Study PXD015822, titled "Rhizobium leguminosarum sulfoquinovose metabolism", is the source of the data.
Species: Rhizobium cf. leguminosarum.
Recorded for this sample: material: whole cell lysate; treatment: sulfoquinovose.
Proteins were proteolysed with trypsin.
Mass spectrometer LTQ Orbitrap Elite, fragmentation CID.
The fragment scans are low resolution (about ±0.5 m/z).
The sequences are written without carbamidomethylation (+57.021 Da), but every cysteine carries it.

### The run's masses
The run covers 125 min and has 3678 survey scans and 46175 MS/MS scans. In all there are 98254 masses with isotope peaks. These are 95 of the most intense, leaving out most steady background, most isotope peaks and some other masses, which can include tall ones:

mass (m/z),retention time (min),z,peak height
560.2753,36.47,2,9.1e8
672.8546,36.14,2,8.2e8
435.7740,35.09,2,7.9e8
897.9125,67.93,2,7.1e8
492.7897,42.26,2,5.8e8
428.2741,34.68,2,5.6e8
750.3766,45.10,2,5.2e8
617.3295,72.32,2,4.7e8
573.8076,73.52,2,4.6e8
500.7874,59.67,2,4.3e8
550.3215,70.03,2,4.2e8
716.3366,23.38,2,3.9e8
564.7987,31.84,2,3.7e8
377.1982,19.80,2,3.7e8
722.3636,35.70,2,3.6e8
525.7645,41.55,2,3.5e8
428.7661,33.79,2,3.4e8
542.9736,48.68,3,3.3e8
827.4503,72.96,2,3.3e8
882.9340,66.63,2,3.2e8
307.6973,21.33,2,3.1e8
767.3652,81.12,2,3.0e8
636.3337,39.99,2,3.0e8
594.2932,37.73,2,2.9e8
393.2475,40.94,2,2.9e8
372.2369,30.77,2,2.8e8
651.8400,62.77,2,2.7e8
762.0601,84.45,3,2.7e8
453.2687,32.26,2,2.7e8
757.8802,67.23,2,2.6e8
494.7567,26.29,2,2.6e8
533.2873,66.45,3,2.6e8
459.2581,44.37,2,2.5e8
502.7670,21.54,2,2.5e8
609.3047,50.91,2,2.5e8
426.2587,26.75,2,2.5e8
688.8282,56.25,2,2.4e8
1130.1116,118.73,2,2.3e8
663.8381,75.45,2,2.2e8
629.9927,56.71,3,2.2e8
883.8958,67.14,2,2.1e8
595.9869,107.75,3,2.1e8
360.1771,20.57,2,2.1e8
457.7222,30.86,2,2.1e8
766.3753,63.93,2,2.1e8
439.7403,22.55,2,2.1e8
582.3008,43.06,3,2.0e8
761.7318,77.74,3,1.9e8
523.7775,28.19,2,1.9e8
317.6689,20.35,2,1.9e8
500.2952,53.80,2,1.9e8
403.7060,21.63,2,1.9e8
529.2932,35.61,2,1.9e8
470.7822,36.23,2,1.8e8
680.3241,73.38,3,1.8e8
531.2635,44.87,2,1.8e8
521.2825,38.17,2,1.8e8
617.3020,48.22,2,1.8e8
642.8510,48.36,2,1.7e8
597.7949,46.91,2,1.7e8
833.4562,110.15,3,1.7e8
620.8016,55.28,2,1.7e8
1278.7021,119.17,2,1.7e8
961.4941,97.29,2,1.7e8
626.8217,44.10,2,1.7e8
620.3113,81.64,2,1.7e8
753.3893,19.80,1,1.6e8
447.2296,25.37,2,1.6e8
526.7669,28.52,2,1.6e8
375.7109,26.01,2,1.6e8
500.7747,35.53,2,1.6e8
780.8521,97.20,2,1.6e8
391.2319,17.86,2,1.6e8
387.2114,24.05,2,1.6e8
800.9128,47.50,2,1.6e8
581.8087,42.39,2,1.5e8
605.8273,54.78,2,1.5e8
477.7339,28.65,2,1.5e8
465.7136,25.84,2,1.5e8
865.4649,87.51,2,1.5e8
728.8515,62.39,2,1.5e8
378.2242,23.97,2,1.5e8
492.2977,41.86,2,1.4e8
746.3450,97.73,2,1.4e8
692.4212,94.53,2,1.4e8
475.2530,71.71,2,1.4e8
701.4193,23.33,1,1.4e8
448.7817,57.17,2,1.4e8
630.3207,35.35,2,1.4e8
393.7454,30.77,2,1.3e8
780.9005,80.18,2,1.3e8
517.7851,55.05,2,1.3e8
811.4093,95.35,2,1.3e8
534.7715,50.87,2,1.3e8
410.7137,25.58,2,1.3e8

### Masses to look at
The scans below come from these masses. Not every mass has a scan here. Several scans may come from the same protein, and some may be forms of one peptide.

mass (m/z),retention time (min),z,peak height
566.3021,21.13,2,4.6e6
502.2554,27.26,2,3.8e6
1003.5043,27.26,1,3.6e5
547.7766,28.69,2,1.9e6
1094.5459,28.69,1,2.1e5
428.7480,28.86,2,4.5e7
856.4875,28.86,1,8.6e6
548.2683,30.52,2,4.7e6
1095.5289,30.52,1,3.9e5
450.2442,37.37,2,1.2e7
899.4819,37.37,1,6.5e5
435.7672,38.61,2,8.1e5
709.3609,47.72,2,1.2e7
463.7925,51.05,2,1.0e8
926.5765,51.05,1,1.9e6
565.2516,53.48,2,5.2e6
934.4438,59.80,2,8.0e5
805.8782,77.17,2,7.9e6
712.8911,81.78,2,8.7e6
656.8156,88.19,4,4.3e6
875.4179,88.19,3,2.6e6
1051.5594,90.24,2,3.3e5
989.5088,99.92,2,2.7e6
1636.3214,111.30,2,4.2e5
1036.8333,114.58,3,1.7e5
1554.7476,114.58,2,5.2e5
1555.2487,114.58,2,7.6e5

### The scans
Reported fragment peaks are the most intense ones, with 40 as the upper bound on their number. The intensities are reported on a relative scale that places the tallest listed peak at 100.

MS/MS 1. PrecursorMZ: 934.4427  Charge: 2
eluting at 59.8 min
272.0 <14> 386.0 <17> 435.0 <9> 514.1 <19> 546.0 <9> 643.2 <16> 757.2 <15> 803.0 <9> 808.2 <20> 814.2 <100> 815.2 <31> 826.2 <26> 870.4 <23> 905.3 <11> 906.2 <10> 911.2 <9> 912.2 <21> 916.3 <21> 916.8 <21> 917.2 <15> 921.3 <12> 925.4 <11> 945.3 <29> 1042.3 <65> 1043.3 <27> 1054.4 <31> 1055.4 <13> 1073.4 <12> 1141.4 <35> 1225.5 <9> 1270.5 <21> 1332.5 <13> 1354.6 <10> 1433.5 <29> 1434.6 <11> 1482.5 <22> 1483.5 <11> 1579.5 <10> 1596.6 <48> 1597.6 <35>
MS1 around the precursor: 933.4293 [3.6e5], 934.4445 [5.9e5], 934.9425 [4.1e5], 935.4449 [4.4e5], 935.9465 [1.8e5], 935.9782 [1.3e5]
Ions assigned:
mz,ion
272.0,y2
386.0,y3
514.1,y4
643.2,y5
757.2,y6
814.2,y7
1042.3,y9
1141.4,y10
1270.5,y11
1433.5,y12
435.0,b4
826.2,b7
1054.4,b9
1225.5,b11
1354.6,b12
1482.5,b13
1596.6,b14
911.2,y8-H2O
912.2,y8-NH3
808.2,b7-H2O
921.3,b8-H2O
1579.5,b14-NH3
925.4,p-H2O(2+)
815.2,y7 M+1
1043.3,y9 M+1
1055.4,b9 M+1
1434.6,y12 M+1
1483.5,b13 M+1
1597.6,b14 M+1
Rank 1: YTAVYEVLDGNEQNPR, probability 0.99

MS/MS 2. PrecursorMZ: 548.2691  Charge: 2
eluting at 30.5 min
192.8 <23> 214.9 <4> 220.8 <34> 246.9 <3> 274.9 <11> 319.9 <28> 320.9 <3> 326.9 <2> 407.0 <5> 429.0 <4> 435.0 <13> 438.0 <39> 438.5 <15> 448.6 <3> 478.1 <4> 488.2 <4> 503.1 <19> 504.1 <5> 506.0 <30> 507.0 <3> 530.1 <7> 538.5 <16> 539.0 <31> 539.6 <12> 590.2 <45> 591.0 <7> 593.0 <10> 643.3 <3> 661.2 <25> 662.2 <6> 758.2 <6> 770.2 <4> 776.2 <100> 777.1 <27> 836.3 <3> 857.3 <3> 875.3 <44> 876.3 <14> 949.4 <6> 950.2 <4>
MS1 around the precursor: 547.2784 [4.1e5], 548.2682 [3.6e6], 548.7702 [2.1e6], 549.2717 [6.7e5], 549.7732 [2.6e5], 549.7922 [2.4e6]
Ions assigned:
mz,ion
503.1,y5
590.2,y6
661.2,y7
776.2,y8
875.3,y9
438.0,y9(2+)
220.8,b2
319.9,b3
435.0,b4
506.0,b5
593.0,b6
836.3,b9
949.4,b10
643.3,y7-H2O
758.2,y8-H2O
857.3,y9-H2O
429.0,y9-H2O(2+)
488.2,b5-H2O
192.8,a2
407.0,a4
478.1,a5
539.0,p-H2O(2+)
504.1,y5 M+1
507.0,b5 M+1
591.0,y6 M+1
662.2,y7 M+1
777.1,y8 M+1
876.3,y9 M+1
950.2,b10 M+1
Rank 1: GYVDASN[Deamidated]GALK, probability 0.95

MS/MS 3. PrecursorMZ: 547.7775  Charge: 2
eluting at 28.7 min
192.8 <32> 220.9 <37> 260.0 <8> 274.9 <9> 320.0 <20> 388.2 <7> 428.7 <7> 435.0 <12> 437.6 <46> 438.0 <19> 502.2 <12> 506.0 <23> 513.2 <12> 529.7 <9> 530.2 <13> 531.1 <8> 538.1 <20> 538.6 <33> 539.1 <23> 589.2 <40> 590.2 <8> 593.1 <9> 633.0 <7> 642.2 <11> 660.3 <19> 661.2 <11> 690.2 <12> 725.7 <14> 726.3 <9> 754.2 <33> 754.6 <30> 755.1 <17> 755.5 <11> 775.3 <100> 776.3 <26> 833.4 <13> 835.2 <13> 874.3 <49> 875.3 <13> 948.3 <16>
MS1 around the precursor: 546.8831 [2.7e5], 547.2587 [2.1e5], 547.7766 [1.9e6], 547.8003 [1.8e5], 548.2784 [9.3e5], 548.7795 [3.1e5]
Relative to scan 2, this peptide measures about 0.98 Da lighter. Shared peaks include that scan's b2, b3, b4, b5, b6 and y9(2+).
Ions assigned:
mz,ion
260.0,y2
388.2,y4
502.2,y5
589.2,y6
660.3,y7
775.3,y8
874.3,y9
437.6,y9(2+)
220.9,b2
320.0,b3
435.0,b4
506.0,b5
593.1,b6
835.2,b9
948.3,b10
642.2,y7-H2O
428.7,y9-H2O(2+)
690.2,b7-NH3
192.8,a2
538.6,p-H2O(2+)
590.2,y6 M+1
776.3,y8 M+1
875.3,y9 M+1
Rank 1: GYVDASNGALK, probability 0.99

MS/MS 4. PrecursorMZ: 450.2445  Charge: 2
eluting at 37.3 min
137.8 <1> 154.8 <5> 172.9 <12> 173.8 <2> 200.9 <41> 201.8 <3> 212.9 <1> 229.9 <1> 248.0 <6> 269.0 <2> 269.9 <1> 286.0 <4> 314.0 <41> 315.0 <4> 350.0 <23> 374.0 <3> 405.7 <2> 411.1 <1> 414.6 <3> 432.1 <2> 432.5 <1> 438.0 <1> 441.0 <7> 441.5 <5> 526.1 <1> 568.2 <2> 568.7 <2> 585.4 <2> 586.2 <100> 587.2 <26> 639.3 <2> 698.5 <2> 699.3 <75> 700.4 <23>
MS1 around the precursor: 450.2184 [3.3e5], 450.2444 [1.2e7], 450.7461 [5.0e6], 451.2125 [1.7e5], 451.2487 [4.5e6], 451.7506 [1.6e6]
Ions assigned:
mz,ion
374.0,y4
586.2,y6
699.3,y7
350.0,y7(2+)
414.6,y8(2+)
200.9,b2
314.0,b3
639.3,b6
568.2,y6-H2O
172.9,a2
286.0,a3
441.0,p-H2O(2+)
587.2,y6 M+1
700.4,y7 M+1
Rank 1: AELPDLGGK, probability 0.99

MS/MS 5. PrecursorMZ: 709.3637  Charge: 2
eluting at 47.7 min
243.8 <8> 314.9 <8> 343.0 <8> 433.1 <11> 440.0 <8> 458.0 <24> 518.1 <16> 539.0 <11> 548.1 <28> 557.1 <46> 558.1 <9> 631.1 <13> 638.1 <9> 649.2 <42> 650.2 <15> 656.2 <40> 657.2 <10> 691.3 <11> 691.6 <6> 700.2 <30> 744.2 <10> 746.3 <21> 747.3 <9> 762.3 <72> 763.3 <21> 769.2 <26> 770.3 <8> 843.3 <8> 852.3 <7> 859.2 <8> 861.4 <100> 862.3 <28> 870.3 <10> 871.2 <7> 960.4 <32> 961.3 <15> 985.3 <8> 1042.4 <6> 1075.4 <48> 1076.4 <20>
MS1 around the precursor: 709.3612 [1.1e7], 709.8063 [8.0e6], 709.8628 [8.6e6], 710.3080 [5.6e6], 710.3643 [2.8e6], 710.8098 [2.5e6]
Ions assigned:
mz,ion
433.1,y5
548.1,y6
649.2,y7
762.3,y8
861.4,y9
960.4,y10
1075.4,y11
343.0,b4
458.0,b5
557.1,b6
656.2,b7
769.2,b8
870.3,b9
985.3,b10
1042.4,b11
631.1,y7-H2O
744.2,y8-H2O
843.3,y9-H2O
440.0,b5-H2O
539.0,b6-H2O
638.1,b7-H2O
852.3,b9-H2O
314.9,a4
700.2,p-H2O(2+)
558.1,b6 M+1
650.2,y7 M+1
657.2,b7 M+1
763.3,y8 M+1
770.3,b8 M+1
862.3,y9 M+1
871.2,b9 M+1
961.3,y10 M+1
1076.4,y11 M+1
Rank 1: AGDVDVVLTDGTAGK, probability 0.99

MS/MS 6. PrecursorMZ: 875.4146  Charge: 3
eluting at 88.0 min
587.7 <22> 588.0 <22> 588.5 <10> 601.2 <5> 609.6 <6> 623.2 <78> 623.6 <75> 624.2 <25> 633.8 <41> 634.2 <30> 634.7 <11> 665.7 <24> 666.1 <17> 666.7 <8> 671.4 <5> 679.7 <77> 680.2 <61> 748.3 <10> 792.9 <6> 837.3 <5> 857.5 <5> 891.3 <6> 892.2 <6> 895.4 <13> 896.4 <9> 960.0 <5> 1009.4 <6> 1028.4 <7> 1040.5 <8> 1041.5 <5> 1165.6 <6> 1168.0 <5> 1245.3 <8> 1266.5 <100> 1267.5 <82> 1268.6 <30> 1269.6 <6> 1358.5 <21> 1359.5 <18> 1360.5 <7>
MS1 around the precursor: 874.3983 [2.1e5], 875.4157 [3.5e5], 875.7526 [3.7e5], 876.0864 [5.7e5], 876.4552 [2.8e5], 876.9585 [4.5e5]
Ions assigned:
mz,ion
1040.5,y9
1266.5,y11
633.8,y11(2+)
891.3,b7
588.0,b10(2+)
1245.3,b11
623.2,b11(2+)
1358.5,b12
679.7,b12(2+)
792.9,b14(2+)
857.5,b15-H2O(2+)
1041.5,y9 M+1
1267.5,y11 M+1
1359.5,b12 M+1
Rank 1: HEVEVHCPADAIPEFFNIDLSGK, probability 0.90

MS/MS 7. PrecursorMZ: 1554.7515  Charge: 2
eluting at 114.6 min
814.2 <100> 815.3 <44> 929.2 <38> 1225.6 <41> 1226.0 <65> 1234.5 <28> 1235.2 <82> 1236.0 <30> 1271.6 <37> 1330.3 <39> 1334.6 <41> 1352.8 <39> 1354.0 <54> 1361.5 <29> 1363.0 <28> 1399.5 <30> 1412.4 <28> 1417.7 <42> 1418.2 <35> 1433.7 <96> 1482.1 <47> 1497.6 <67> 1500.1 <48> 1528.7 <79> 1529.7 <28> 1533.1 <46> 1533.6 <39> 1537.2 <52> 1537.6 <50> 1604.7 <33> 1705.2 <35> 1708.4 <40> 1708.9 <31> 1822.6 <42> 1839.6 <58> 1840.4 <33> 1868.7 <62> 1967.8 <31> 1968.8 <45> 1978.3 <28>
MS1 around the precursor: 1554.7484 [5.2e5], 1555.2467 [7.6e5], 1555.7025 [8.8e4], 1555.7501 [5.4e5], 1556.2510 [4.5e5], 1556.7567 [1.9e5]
Ions assigned:
mz,ion
814.2,y7
929.2,y8
1433.7,y12
1234.5,y22(2+)
1363.0,y25(2+)
1412.4,y26(2+)
1497.6,y28(2+)
1967.8,b19
815.3,y7 M+1
1968.8,b19 M+1
Rank 1: DGLVGAQPGTTPFYTAVYEVLDGNEQNPR, probability 0.90

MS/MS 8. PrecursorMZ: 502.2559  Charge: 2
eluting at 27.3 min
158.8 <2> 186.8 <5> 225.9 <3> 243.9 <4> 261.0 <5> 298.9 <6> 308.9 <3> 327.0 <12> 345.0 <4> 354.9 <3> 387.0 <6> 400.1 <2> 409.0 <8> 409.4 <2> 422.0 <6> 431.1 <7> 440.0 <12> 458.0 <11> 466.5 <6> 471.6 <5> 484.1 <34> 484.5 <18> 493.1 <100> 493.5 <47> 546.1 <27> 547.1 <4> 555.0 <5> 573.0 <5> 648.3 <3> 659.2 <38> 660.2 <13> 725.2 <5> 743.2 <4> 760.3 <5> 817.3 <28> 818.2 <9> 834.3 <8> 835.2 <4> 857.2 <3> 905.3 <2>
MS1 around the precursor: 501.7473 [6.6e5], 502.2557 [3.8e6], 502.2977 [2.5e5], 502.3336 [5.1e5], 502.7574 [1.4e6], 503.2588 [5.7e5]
Ions assigned:
mz,ion
261.0,y2
431.1,y4
546.1,y5
659.2,y6
760.3,y7
817.3,y8
186.8,b2
243.9,b3
345.0,b4
458.0,b5
573.0,b6
857.2,b9
225.9,b3-H2O
327.0,b4-H2O
440.0,b5-H2O
555.0,b6-H2O
725.2,b8-H2O
158.8,a2
493.1,p-H2O(2+)
547.1,y5 M+1
660.2,y6 M+1
818.2,y8 M+1
Rank 1: ADGTLDGLNK, probability 0.99

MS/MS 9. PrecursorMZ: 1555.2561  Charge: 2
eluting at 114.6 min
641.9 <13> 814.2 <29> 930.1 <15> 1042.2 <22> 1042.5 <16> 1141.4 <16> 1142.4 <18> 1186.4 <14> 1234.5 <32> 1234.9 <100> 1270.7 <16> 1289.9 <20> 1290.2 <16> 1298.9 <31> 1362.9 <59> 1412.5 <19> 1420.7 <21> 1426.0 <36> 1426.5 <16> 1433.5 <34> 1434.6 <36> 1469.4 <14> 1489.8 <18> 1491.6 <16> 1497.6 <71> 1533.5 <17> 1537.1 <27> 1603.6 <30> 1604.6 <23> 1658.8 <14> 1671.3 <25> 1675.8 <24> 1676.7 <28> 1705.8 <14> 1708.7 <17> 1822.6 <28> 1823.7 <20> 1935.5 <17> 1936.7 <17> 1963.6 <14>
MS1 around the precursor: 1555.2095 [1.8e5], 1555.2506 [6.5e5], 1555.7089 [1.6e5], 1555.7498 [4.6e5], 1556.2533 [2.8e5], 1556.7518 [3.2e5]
Ions assigned:
mz,ion
814.2,y7
1042.2,y9
1141.4,y10
1270.7,y11
1433.5,y12
1603.6,y14
1186.4,y21(2+)
1234.9,y22(2+)
1298.9,y23(2+)
1362.9,y25(2+)
1412.5,y26(2+)
1497.6,y28(2+)
1675.8,b17
1658.8,b17-NH3
1434.6,y12 M+1
1604.6,y14 M+1
1676.7,b17 M+1
Rank 1: DGLVGAQPGTTPFYTAVYEVLDGNEQNPR picked at isotope +1, probability 0.55; else DGLVGAQPGTTPFYTAVYEVLDGN[Deamidated]EQNPR, probability 0.15; else DGLVGAQPGTTPFYTAVYEVLDGNEQN[Deamidated]PR, probability 0.10

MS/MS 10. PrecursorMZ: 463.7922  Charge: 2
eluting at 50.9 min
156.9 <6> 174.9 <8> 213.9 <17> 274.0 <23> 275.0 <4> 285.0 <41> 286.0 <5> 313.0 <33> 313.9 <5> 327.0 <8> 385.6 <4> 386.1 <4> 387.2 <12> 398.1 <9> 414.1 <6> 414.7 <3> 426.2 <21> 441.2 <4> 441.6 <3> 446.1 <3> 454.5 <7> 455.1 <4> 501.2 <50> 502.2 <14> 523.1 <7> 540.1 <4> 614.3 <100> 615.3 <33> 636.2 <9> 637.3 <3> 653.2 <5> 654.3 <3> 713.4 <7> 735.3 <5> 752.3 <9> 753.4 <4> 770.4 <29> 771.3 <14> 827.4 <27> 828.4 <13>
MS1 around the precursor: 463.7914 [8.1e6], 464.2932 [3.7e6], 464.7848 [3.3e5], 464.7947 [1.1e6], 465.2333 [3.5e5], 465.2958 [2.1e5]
Ions assigned:
mz,ion
174.9,y1
274.0,y2
387.2,y3
501.2,y4
614.3,y5
713.4,y6
770.4,y7
385.6,y7(2+)
827.4,y8
414.1,y8(2+)
213.9,b3
313.0,b4
426.2,b5
540.1,b6
653.2,b7
752.3,b8
523.1,b6-NH3
636.2,b7-NH3
735.3,b8-NH3
398.1,a5
502.2,y4 M+1
615.3,y5 M+1
637.3,b7-NH3 M+1
654.3,b7 M+1
771.3,y7 M+1
828.4,y8 M+1
Rank 1: VGGVLNIVR, probability 0.99

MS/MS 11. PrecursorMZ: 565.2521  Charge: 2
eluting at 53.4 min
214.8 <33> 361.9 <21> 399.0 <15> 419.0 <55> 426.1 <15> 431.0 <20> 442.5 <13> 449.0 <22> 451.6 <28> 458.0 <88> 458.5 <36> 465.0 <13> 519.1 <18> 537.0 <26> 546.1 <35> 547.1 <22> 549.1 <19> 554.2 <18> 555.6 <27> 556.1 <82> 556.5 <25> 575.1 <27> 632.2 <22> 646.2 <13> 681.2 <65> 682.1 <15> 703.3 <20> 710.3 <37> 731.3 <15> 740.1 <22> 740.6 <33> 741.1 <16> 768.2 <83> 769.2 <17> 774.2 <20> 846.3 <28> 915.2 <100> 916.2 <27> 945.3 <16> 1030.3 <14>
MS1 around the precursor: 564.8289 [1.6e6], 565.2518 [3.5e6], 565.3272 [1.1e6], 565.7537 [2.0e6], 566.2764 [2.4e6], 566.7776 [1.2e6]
Ions assigned:
mz,ion
681.2,y5
768.2,y6
915.2,y7
458.0,y7(2+)
1030.3,y8
214.8,b2
361.9,b3
449.0,b4
549.1,y4-NH3
431.0,b4-H2O
546.1,b5-H2O
556.1,p-H2O(2+)
682.1,y5 M+1
769.2,y6 M+1
916.2,y7 M+1
Rank 1: VDFSDPYMR, probability 0.98

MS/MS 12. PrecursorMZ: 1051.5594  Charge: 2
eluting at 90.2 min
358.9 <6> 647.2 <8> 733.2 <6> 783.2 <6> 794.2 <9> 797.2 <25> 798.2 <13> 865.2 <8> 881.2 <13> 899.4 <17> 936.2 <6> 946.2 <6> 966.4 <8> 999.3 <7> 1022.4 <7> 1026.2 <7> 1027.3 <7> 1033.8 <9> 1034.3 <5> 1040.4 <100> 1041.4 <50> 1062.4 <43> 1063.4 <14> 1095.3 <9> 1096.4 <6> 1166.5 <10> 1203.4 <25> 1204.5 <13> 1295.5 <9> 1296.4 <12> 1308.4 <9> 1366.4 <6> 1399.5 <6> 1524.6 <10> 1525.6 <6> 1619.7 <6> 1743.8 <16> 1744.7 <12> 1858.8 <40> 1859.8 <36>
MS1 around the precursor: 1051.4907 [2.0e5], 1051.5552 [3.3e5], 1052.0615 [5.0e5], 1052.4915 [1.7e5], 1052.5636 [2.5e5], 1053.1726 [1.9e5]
Ions assigned:
mz,ion
358.9,y3
733.2,y6
1040.4,y9
1203.4,y10
899.4,b9
1062.4,b10
1743.8,b16
1858.8,b17
1022.4,y9-H2O
881.2,b9-H2O
1034.3,a10
1041.4,y9 M+1
1063.4,b10 M+1
1204.5,y10 M+1
1744.7,b16 M+1
1859.8,b17 M+1
Rank 1: SVVVVTENAYPPLQFVDPK, probability 0.90

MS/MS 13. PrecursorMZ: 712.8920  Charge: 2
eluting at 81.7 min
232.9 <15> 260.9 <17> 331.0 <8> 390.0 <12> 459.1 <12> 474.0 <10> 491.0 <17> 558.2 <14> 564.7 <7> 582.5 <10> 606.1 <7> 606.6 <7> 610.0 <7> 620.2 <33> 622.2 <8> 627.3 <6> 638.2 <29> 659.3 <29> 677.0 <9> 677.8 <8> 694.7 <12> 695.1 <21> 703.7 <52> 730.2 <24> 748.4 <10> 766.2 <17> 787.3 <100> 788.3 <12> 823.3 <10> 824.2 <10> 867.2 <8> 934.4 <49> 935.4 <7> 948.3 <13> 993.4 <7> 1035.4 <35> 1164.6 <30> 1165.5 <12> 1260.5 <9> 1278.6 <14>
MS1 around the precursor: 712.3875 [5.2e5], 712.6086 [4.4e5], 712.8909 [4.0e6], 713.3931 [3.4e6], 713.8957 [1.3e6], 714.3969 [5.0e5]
Ions assigned:
mz,ion
331.0,y3
459.1,y4
558.2,y5
659.3,y6
730.2,y7
787.3,y8
934.4,y9
1035.4,y10
1164.6,y11
582.5,y11(2+)
260.9,b2
390.0,b3
491.0,b4
638.2,b5
695.1,b6
766.2,b7
867.2,b8
1278.6,b12
474.0,b4-NH3
620.2,b5-H2O
948.3,b9-H2O
1260.5,b12-H2O
232.9,a2
610.0,a5
703.7,p-H2O(2+)
788.3,y8 M+1
935.4,y9 M+1
1165.5,y11 M+1
Rank 1: LFETFGATVQALK, probability 0.99

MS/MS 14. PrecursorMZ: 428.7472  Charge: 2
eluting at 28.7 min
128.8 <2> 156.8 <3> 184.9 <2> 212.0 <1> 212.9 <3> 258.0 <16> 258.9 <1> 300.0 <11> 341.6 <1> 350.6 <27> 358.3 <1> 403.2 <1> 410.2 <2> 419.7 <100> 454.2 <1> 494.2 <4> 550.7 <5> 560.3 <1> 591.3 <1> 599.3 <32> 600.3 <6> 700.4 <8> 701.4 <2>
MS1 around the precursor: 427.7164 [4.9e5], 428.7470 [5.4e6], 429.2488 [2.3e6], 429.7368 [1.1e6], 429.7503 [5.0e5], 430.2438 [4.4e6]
Ions assigned:
mz,ion
403.2,y3
599.3,y5
300.0,y5(2+)
700.4,y6
350.6,y6(2+)
258.0,b3
454.2,b5
419.7,p-H2O(2+)
600.3,y5 M+1
701.4,y6 M+1
Rank 1: GVTPVIDR, probability 0.90

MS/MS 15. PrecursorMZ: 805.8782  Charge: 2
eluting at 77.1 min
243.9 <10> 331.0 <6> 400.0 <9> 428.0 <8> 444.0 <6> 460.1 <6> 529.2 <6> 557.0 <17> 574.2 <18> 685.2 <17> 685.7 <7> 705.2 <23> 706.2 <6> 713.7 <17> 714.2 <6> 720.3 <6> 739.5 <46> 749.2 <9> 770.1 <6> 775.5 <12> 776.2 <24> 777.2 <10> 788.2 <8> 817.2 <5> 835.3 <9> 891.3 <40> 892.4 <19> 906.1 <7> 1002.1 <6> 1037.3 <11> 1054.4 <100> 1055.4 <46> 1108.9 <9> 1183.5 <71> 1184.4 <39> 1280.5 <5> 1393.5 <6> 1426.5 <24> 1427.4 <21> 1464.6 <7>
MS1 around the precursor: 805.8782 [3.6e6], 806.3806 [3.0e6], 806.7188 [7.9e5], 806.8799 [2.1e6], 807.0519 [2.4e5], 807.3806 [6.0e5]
Ions assigned:
mz,ion
331.0,y3
460.1,y4
574.2,y5
705.2,y6
776.2,y7
891.3,y8
1054.4,y9
1183.5,y10
685.2,y11(2+)
1426.5,y12
713.7,y12(2+)
770.1,y13(2+)
428.0,b4
557.0,b5
720.3,b6
835.3,b7
906.1,b8
1037.3,b9
1280.5,b11
1393.5,b12
1464.6,b13
817.2,b7-H2O
400.0,a4
529.2,a5
706.2,y6 M+1
777.2,y7 M+1
892.4,y8 M+1
1055.4,y9 M+1
1184.4,y10 M+1
1427.4,y12 M+1
Rank 1: AIGWEYDAMNEIAK, probability 0.99

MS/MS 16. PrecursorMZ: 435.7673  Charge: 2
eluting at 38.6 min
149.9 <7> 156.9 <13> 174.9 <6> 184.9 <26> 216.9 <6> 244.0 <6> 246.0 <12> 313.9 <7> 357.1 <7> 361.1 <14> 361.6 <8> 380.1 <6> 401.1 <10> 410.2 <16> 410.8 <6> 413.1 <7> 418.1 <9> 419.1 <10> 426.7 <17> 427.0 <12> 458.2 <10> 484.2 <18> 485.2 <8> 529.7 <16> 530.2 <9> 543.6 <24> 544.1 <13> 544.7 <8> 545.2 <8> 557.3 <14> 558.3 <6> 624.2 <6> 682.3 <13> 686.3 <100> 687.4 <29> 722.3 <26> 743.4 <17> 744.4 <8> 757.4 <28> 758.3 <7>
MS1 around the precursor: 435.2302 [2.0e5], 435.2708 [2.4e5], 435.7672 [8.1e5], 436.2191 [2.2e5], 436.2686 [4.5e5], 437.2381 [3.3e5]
Ions assigned:
mz,ion
244.0,y2
357.1,y3
458.2,y4
557.3,y5
686.3,y6
757.4,y7
413.1,b4
426.7,p-H2O(2+)
558.3,y5 M+1
687.4,y6 M+1
758.3,y7 M+1
Rank 1: IAEVTLPK, probability 0.99

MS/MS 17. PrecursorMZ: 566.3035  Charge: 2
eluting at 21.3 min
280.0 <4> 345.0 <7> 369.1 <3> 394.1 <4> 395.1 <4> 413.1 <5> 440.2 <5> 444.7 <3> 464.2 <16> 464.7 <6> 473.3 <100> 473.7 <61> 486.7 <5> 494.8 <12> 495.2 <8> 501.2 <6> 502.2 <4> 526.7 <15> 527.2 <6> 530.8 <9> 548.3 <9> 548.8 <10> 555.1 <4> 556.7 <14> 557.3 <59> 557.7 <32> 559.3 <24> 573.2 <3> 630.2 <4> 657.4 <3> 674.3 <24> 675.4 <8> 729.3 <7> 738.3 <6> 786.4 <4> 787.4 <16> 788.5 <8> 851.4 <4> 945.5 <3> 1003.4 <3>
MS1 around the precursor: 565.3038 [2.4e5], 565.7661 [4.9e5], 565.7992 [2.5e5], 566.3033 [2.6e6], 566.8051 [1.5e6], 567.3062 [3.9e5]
Relative to scan 8, the neutral mass is about 128.10 Da heavier. Recurring here: that scan's b4 and b6. Moved by the same mass: scan 8's y4 to 559.3 (y5 here), y5 to 674.3 (y6 here), y6 to 787.4 (y7 here), y8 to 945.5 (y9 here).
Ions assigned:
mz,ion
559.3,y5
674.3,y6
787.4,y7
444.7,y8(2+)
945.5,y9
473.3,y9(2+)
530.8,y10(2+)
345.0,b4
573.2,b6
630.2,b7
657.4,y6-NH3
464.2,y9-H2O(2+)
440.2,b5-H2O
555.1,b6-H2O
557.3,p-H2O(2+)
675.4,y6 M+1
788.5,y7 M+1
Rank 1: ADGTLDGLNKK, probability 0.99

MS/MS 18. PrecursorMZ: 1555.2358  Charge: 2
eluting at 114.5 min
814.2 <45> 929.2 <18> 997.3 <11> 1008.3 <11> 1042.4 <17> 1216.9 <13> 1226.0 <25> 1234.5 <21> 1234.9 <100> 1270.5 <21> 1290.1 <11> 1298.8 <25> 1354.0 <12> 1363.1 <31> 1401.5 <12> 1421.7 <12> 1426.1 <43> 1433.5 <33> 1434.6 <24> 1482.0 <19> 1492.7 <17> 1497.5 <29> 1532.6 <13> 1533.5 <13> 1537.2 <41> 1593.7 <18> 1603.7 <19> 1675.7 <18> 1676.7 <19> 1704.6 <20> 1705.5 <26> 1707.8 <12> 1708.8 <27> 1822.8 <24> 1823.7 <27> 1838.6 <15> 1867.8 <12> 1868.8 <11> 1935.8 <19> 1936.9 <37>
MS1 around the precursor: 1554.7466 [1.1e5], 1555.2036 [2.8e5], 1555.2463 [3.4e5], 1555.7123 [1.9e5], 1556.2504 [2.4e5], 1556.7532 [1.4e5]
Ions assigned:
mz,ion
814.2,y7
929.2,y8
1042.4,y9
1270.5,y11
1433.5,y12
1532.6,y13
1603.7,y14
1704.6,y15
1867.8,y16
1234.9,y22(2+)
1363.1,y25(2+)
1497.5,y28(2+)
1290.1,y23-H2O(2+)
1822.8,b18-NH3
1434.6,y12 M+1
1533.5,y13 M+1
1823.7,b18-NH3 M+1
1868.8,y16 M+1
Rank 1: DGLVGAQ[Deamidated]PGTTPFYTAVYEVLDGNEQNPR, probability 0.30; else DGLVGAQPGTTPFYTAVYEVLDGNEQNPR picked at isotope +1, probability 0.30

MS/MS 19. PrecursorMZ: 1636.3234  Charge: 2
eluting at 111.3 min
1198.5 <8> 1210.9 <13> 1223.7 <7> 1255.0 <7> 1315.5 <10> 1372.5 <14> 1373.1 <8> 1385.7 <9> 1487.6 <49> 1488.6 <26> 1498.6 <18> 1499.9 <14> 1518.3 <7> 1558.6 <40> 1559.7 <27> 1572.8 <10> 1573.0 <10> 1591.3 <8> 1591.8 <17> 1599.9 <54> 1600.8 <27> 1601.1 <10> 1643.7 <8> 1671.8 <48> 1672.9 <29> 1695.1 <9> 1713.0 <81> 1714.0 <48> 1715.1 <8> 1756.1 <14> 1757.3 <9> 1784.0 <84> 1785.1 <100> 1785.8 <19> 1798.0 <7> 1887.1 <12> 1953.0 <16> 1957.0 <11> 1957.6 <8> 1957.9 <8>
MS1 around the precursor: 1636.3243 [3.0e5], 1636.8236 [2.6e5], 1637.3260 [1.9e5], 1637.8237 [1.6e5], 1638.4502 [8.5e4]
Ions assigned:
mz,ion
1487.6,y16
1558.6,y17
1671.8,y18
1957.0,y21
1385.7,b13
1599.9,b15
1713.0,b16
1784.0,b17
1591.3,b32(2+)
1372.5,y15-H2O
1488.6,y16 M+1
1559.7,y17 M+1
1600.8,b15 M+1
1672.9,y18 M+1
1714.0,b16 M+1
1785.1,b17 M+1
Rank 1: GVTPVIDRDFTIATIIAPAAGIDESAAEGEAEA picked at isotope +1, probability 0.60

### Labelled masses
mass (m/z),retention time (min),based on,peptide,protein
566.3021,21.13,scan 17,ADGTLDGLNKK,Amino acid ABC transporter (A0A154IM72)
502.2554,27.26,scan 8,ADGTLDGLNK,Amino acid ABC transporter (A0A154IM72)
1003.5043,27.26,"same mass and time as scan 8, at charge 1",ADGTLDGLNK,Amino acid ABC transporter (A0A154IM72)
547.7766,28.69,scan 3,GYVDASNGALK,Amino acid ABC transporter (A0A154IM72)
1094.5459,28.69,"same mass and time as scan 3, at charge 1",GYVDASNGALK,Amino acid ABC transporter (A0A154IM72)
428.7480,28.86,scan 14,GVTPVIDR,rplY
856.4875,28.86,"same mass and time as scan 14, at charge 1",GVTPVIDR,rplY
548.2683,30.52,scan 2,GYVDASN[Deamidated]GALK,Amino acid ABC transporter (A0A154IM72)
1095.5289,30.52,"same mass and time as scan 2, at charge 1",GYVDASN[Deamidated]GALK,Amino acid ABC transporter (A0A154IM72)
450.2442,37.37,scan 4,AELPDLGGK,Amino acid ABC transporter (A0A154IM72)
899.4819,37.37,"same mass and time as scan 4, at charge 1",AELPDLGGK,Amino acid ABC transporter (A0A154IM72)
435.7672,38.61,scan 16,IAEVTLPK,rplY
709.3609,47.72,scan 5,AGDVDVVLTDGTAGK,Amino acid ABC transporter (A0A154IM72)
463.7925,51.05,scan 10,VGGVLNIVR,rplY
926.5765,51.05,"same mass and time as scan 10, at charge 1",VGGVLNIVR,rplY
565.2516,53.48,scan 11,VDFSDPYMR,Amino acid ABC transporter (A0A154IM72)
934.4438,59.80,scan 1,YTAVYEVLDGNEQNPR,Amino acid ABC transporter (A0A154IM72)
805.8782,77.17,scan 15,AIGWEYDAMNEIAK,Amino acid ABC transporter (A0A154IM72)
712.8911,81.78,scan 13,LFETFGATVQALK,Amino acid ABC transporter (A0A154IM72)
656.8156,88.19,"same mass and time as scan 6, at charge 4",HEVEVHCPADAIPEFFNIDLSGK,rplY
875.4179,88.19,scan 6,HEVEVHCPADAIPEFFNIDLSGK,rplY
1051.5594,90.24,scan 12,SVVVVTENAYPPLQFVDPK,Amino acid ABC transporter (A0A154IM72)
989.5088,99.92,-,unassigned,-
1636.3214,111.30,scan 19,GVTPVIDRDFTIATIIAPAAGIDESAAEGEAEA picked at isotope +1 (uncertain),"rplY, if the peptide is right"
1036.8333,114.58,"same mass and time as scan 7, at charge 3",DGLVGAQPGTTPFYTAVYEVLDGNEQNPR,Amino acid ABC transporter (A0A154IM72)
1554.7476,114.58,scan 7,DGLVGAQPGTTPFYTAVYEVLDGNEQNPR,Amino acid ABC transporter (A0A154IM72)
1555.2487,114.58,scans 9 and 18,DGLVGAQPGTTPFYTAVYEVLDGNEQNPR picked at isotope +1 (uncertain),"Amino acid ABC transporter (A0A154IM72), if the peptide is right"

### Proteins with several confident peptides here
- Scans 1, 2, 3, 4, 5, 7, 8, 11, 12, 13, 15 and 17: 11 peptides of Amino acid ABC transporter (A4A59_02140, A0A154IM72, Rhizobium leguminosarum). These scans cover residues 24-51, 55-68, 110-118, 143-171, 174-212 and 246-256 of its 265 residues. Scans 9 and 18 may belong here too.
- Scans 6, 10, 14 and 16: 4 peptides of Large ribosomal subunit protein bL25 (rplY, A0A1S9GS28, Rhizobium laguerreae). These scans cover residues 123-154 and 162-177 of its 202 residues. Scan 19 may belong here too.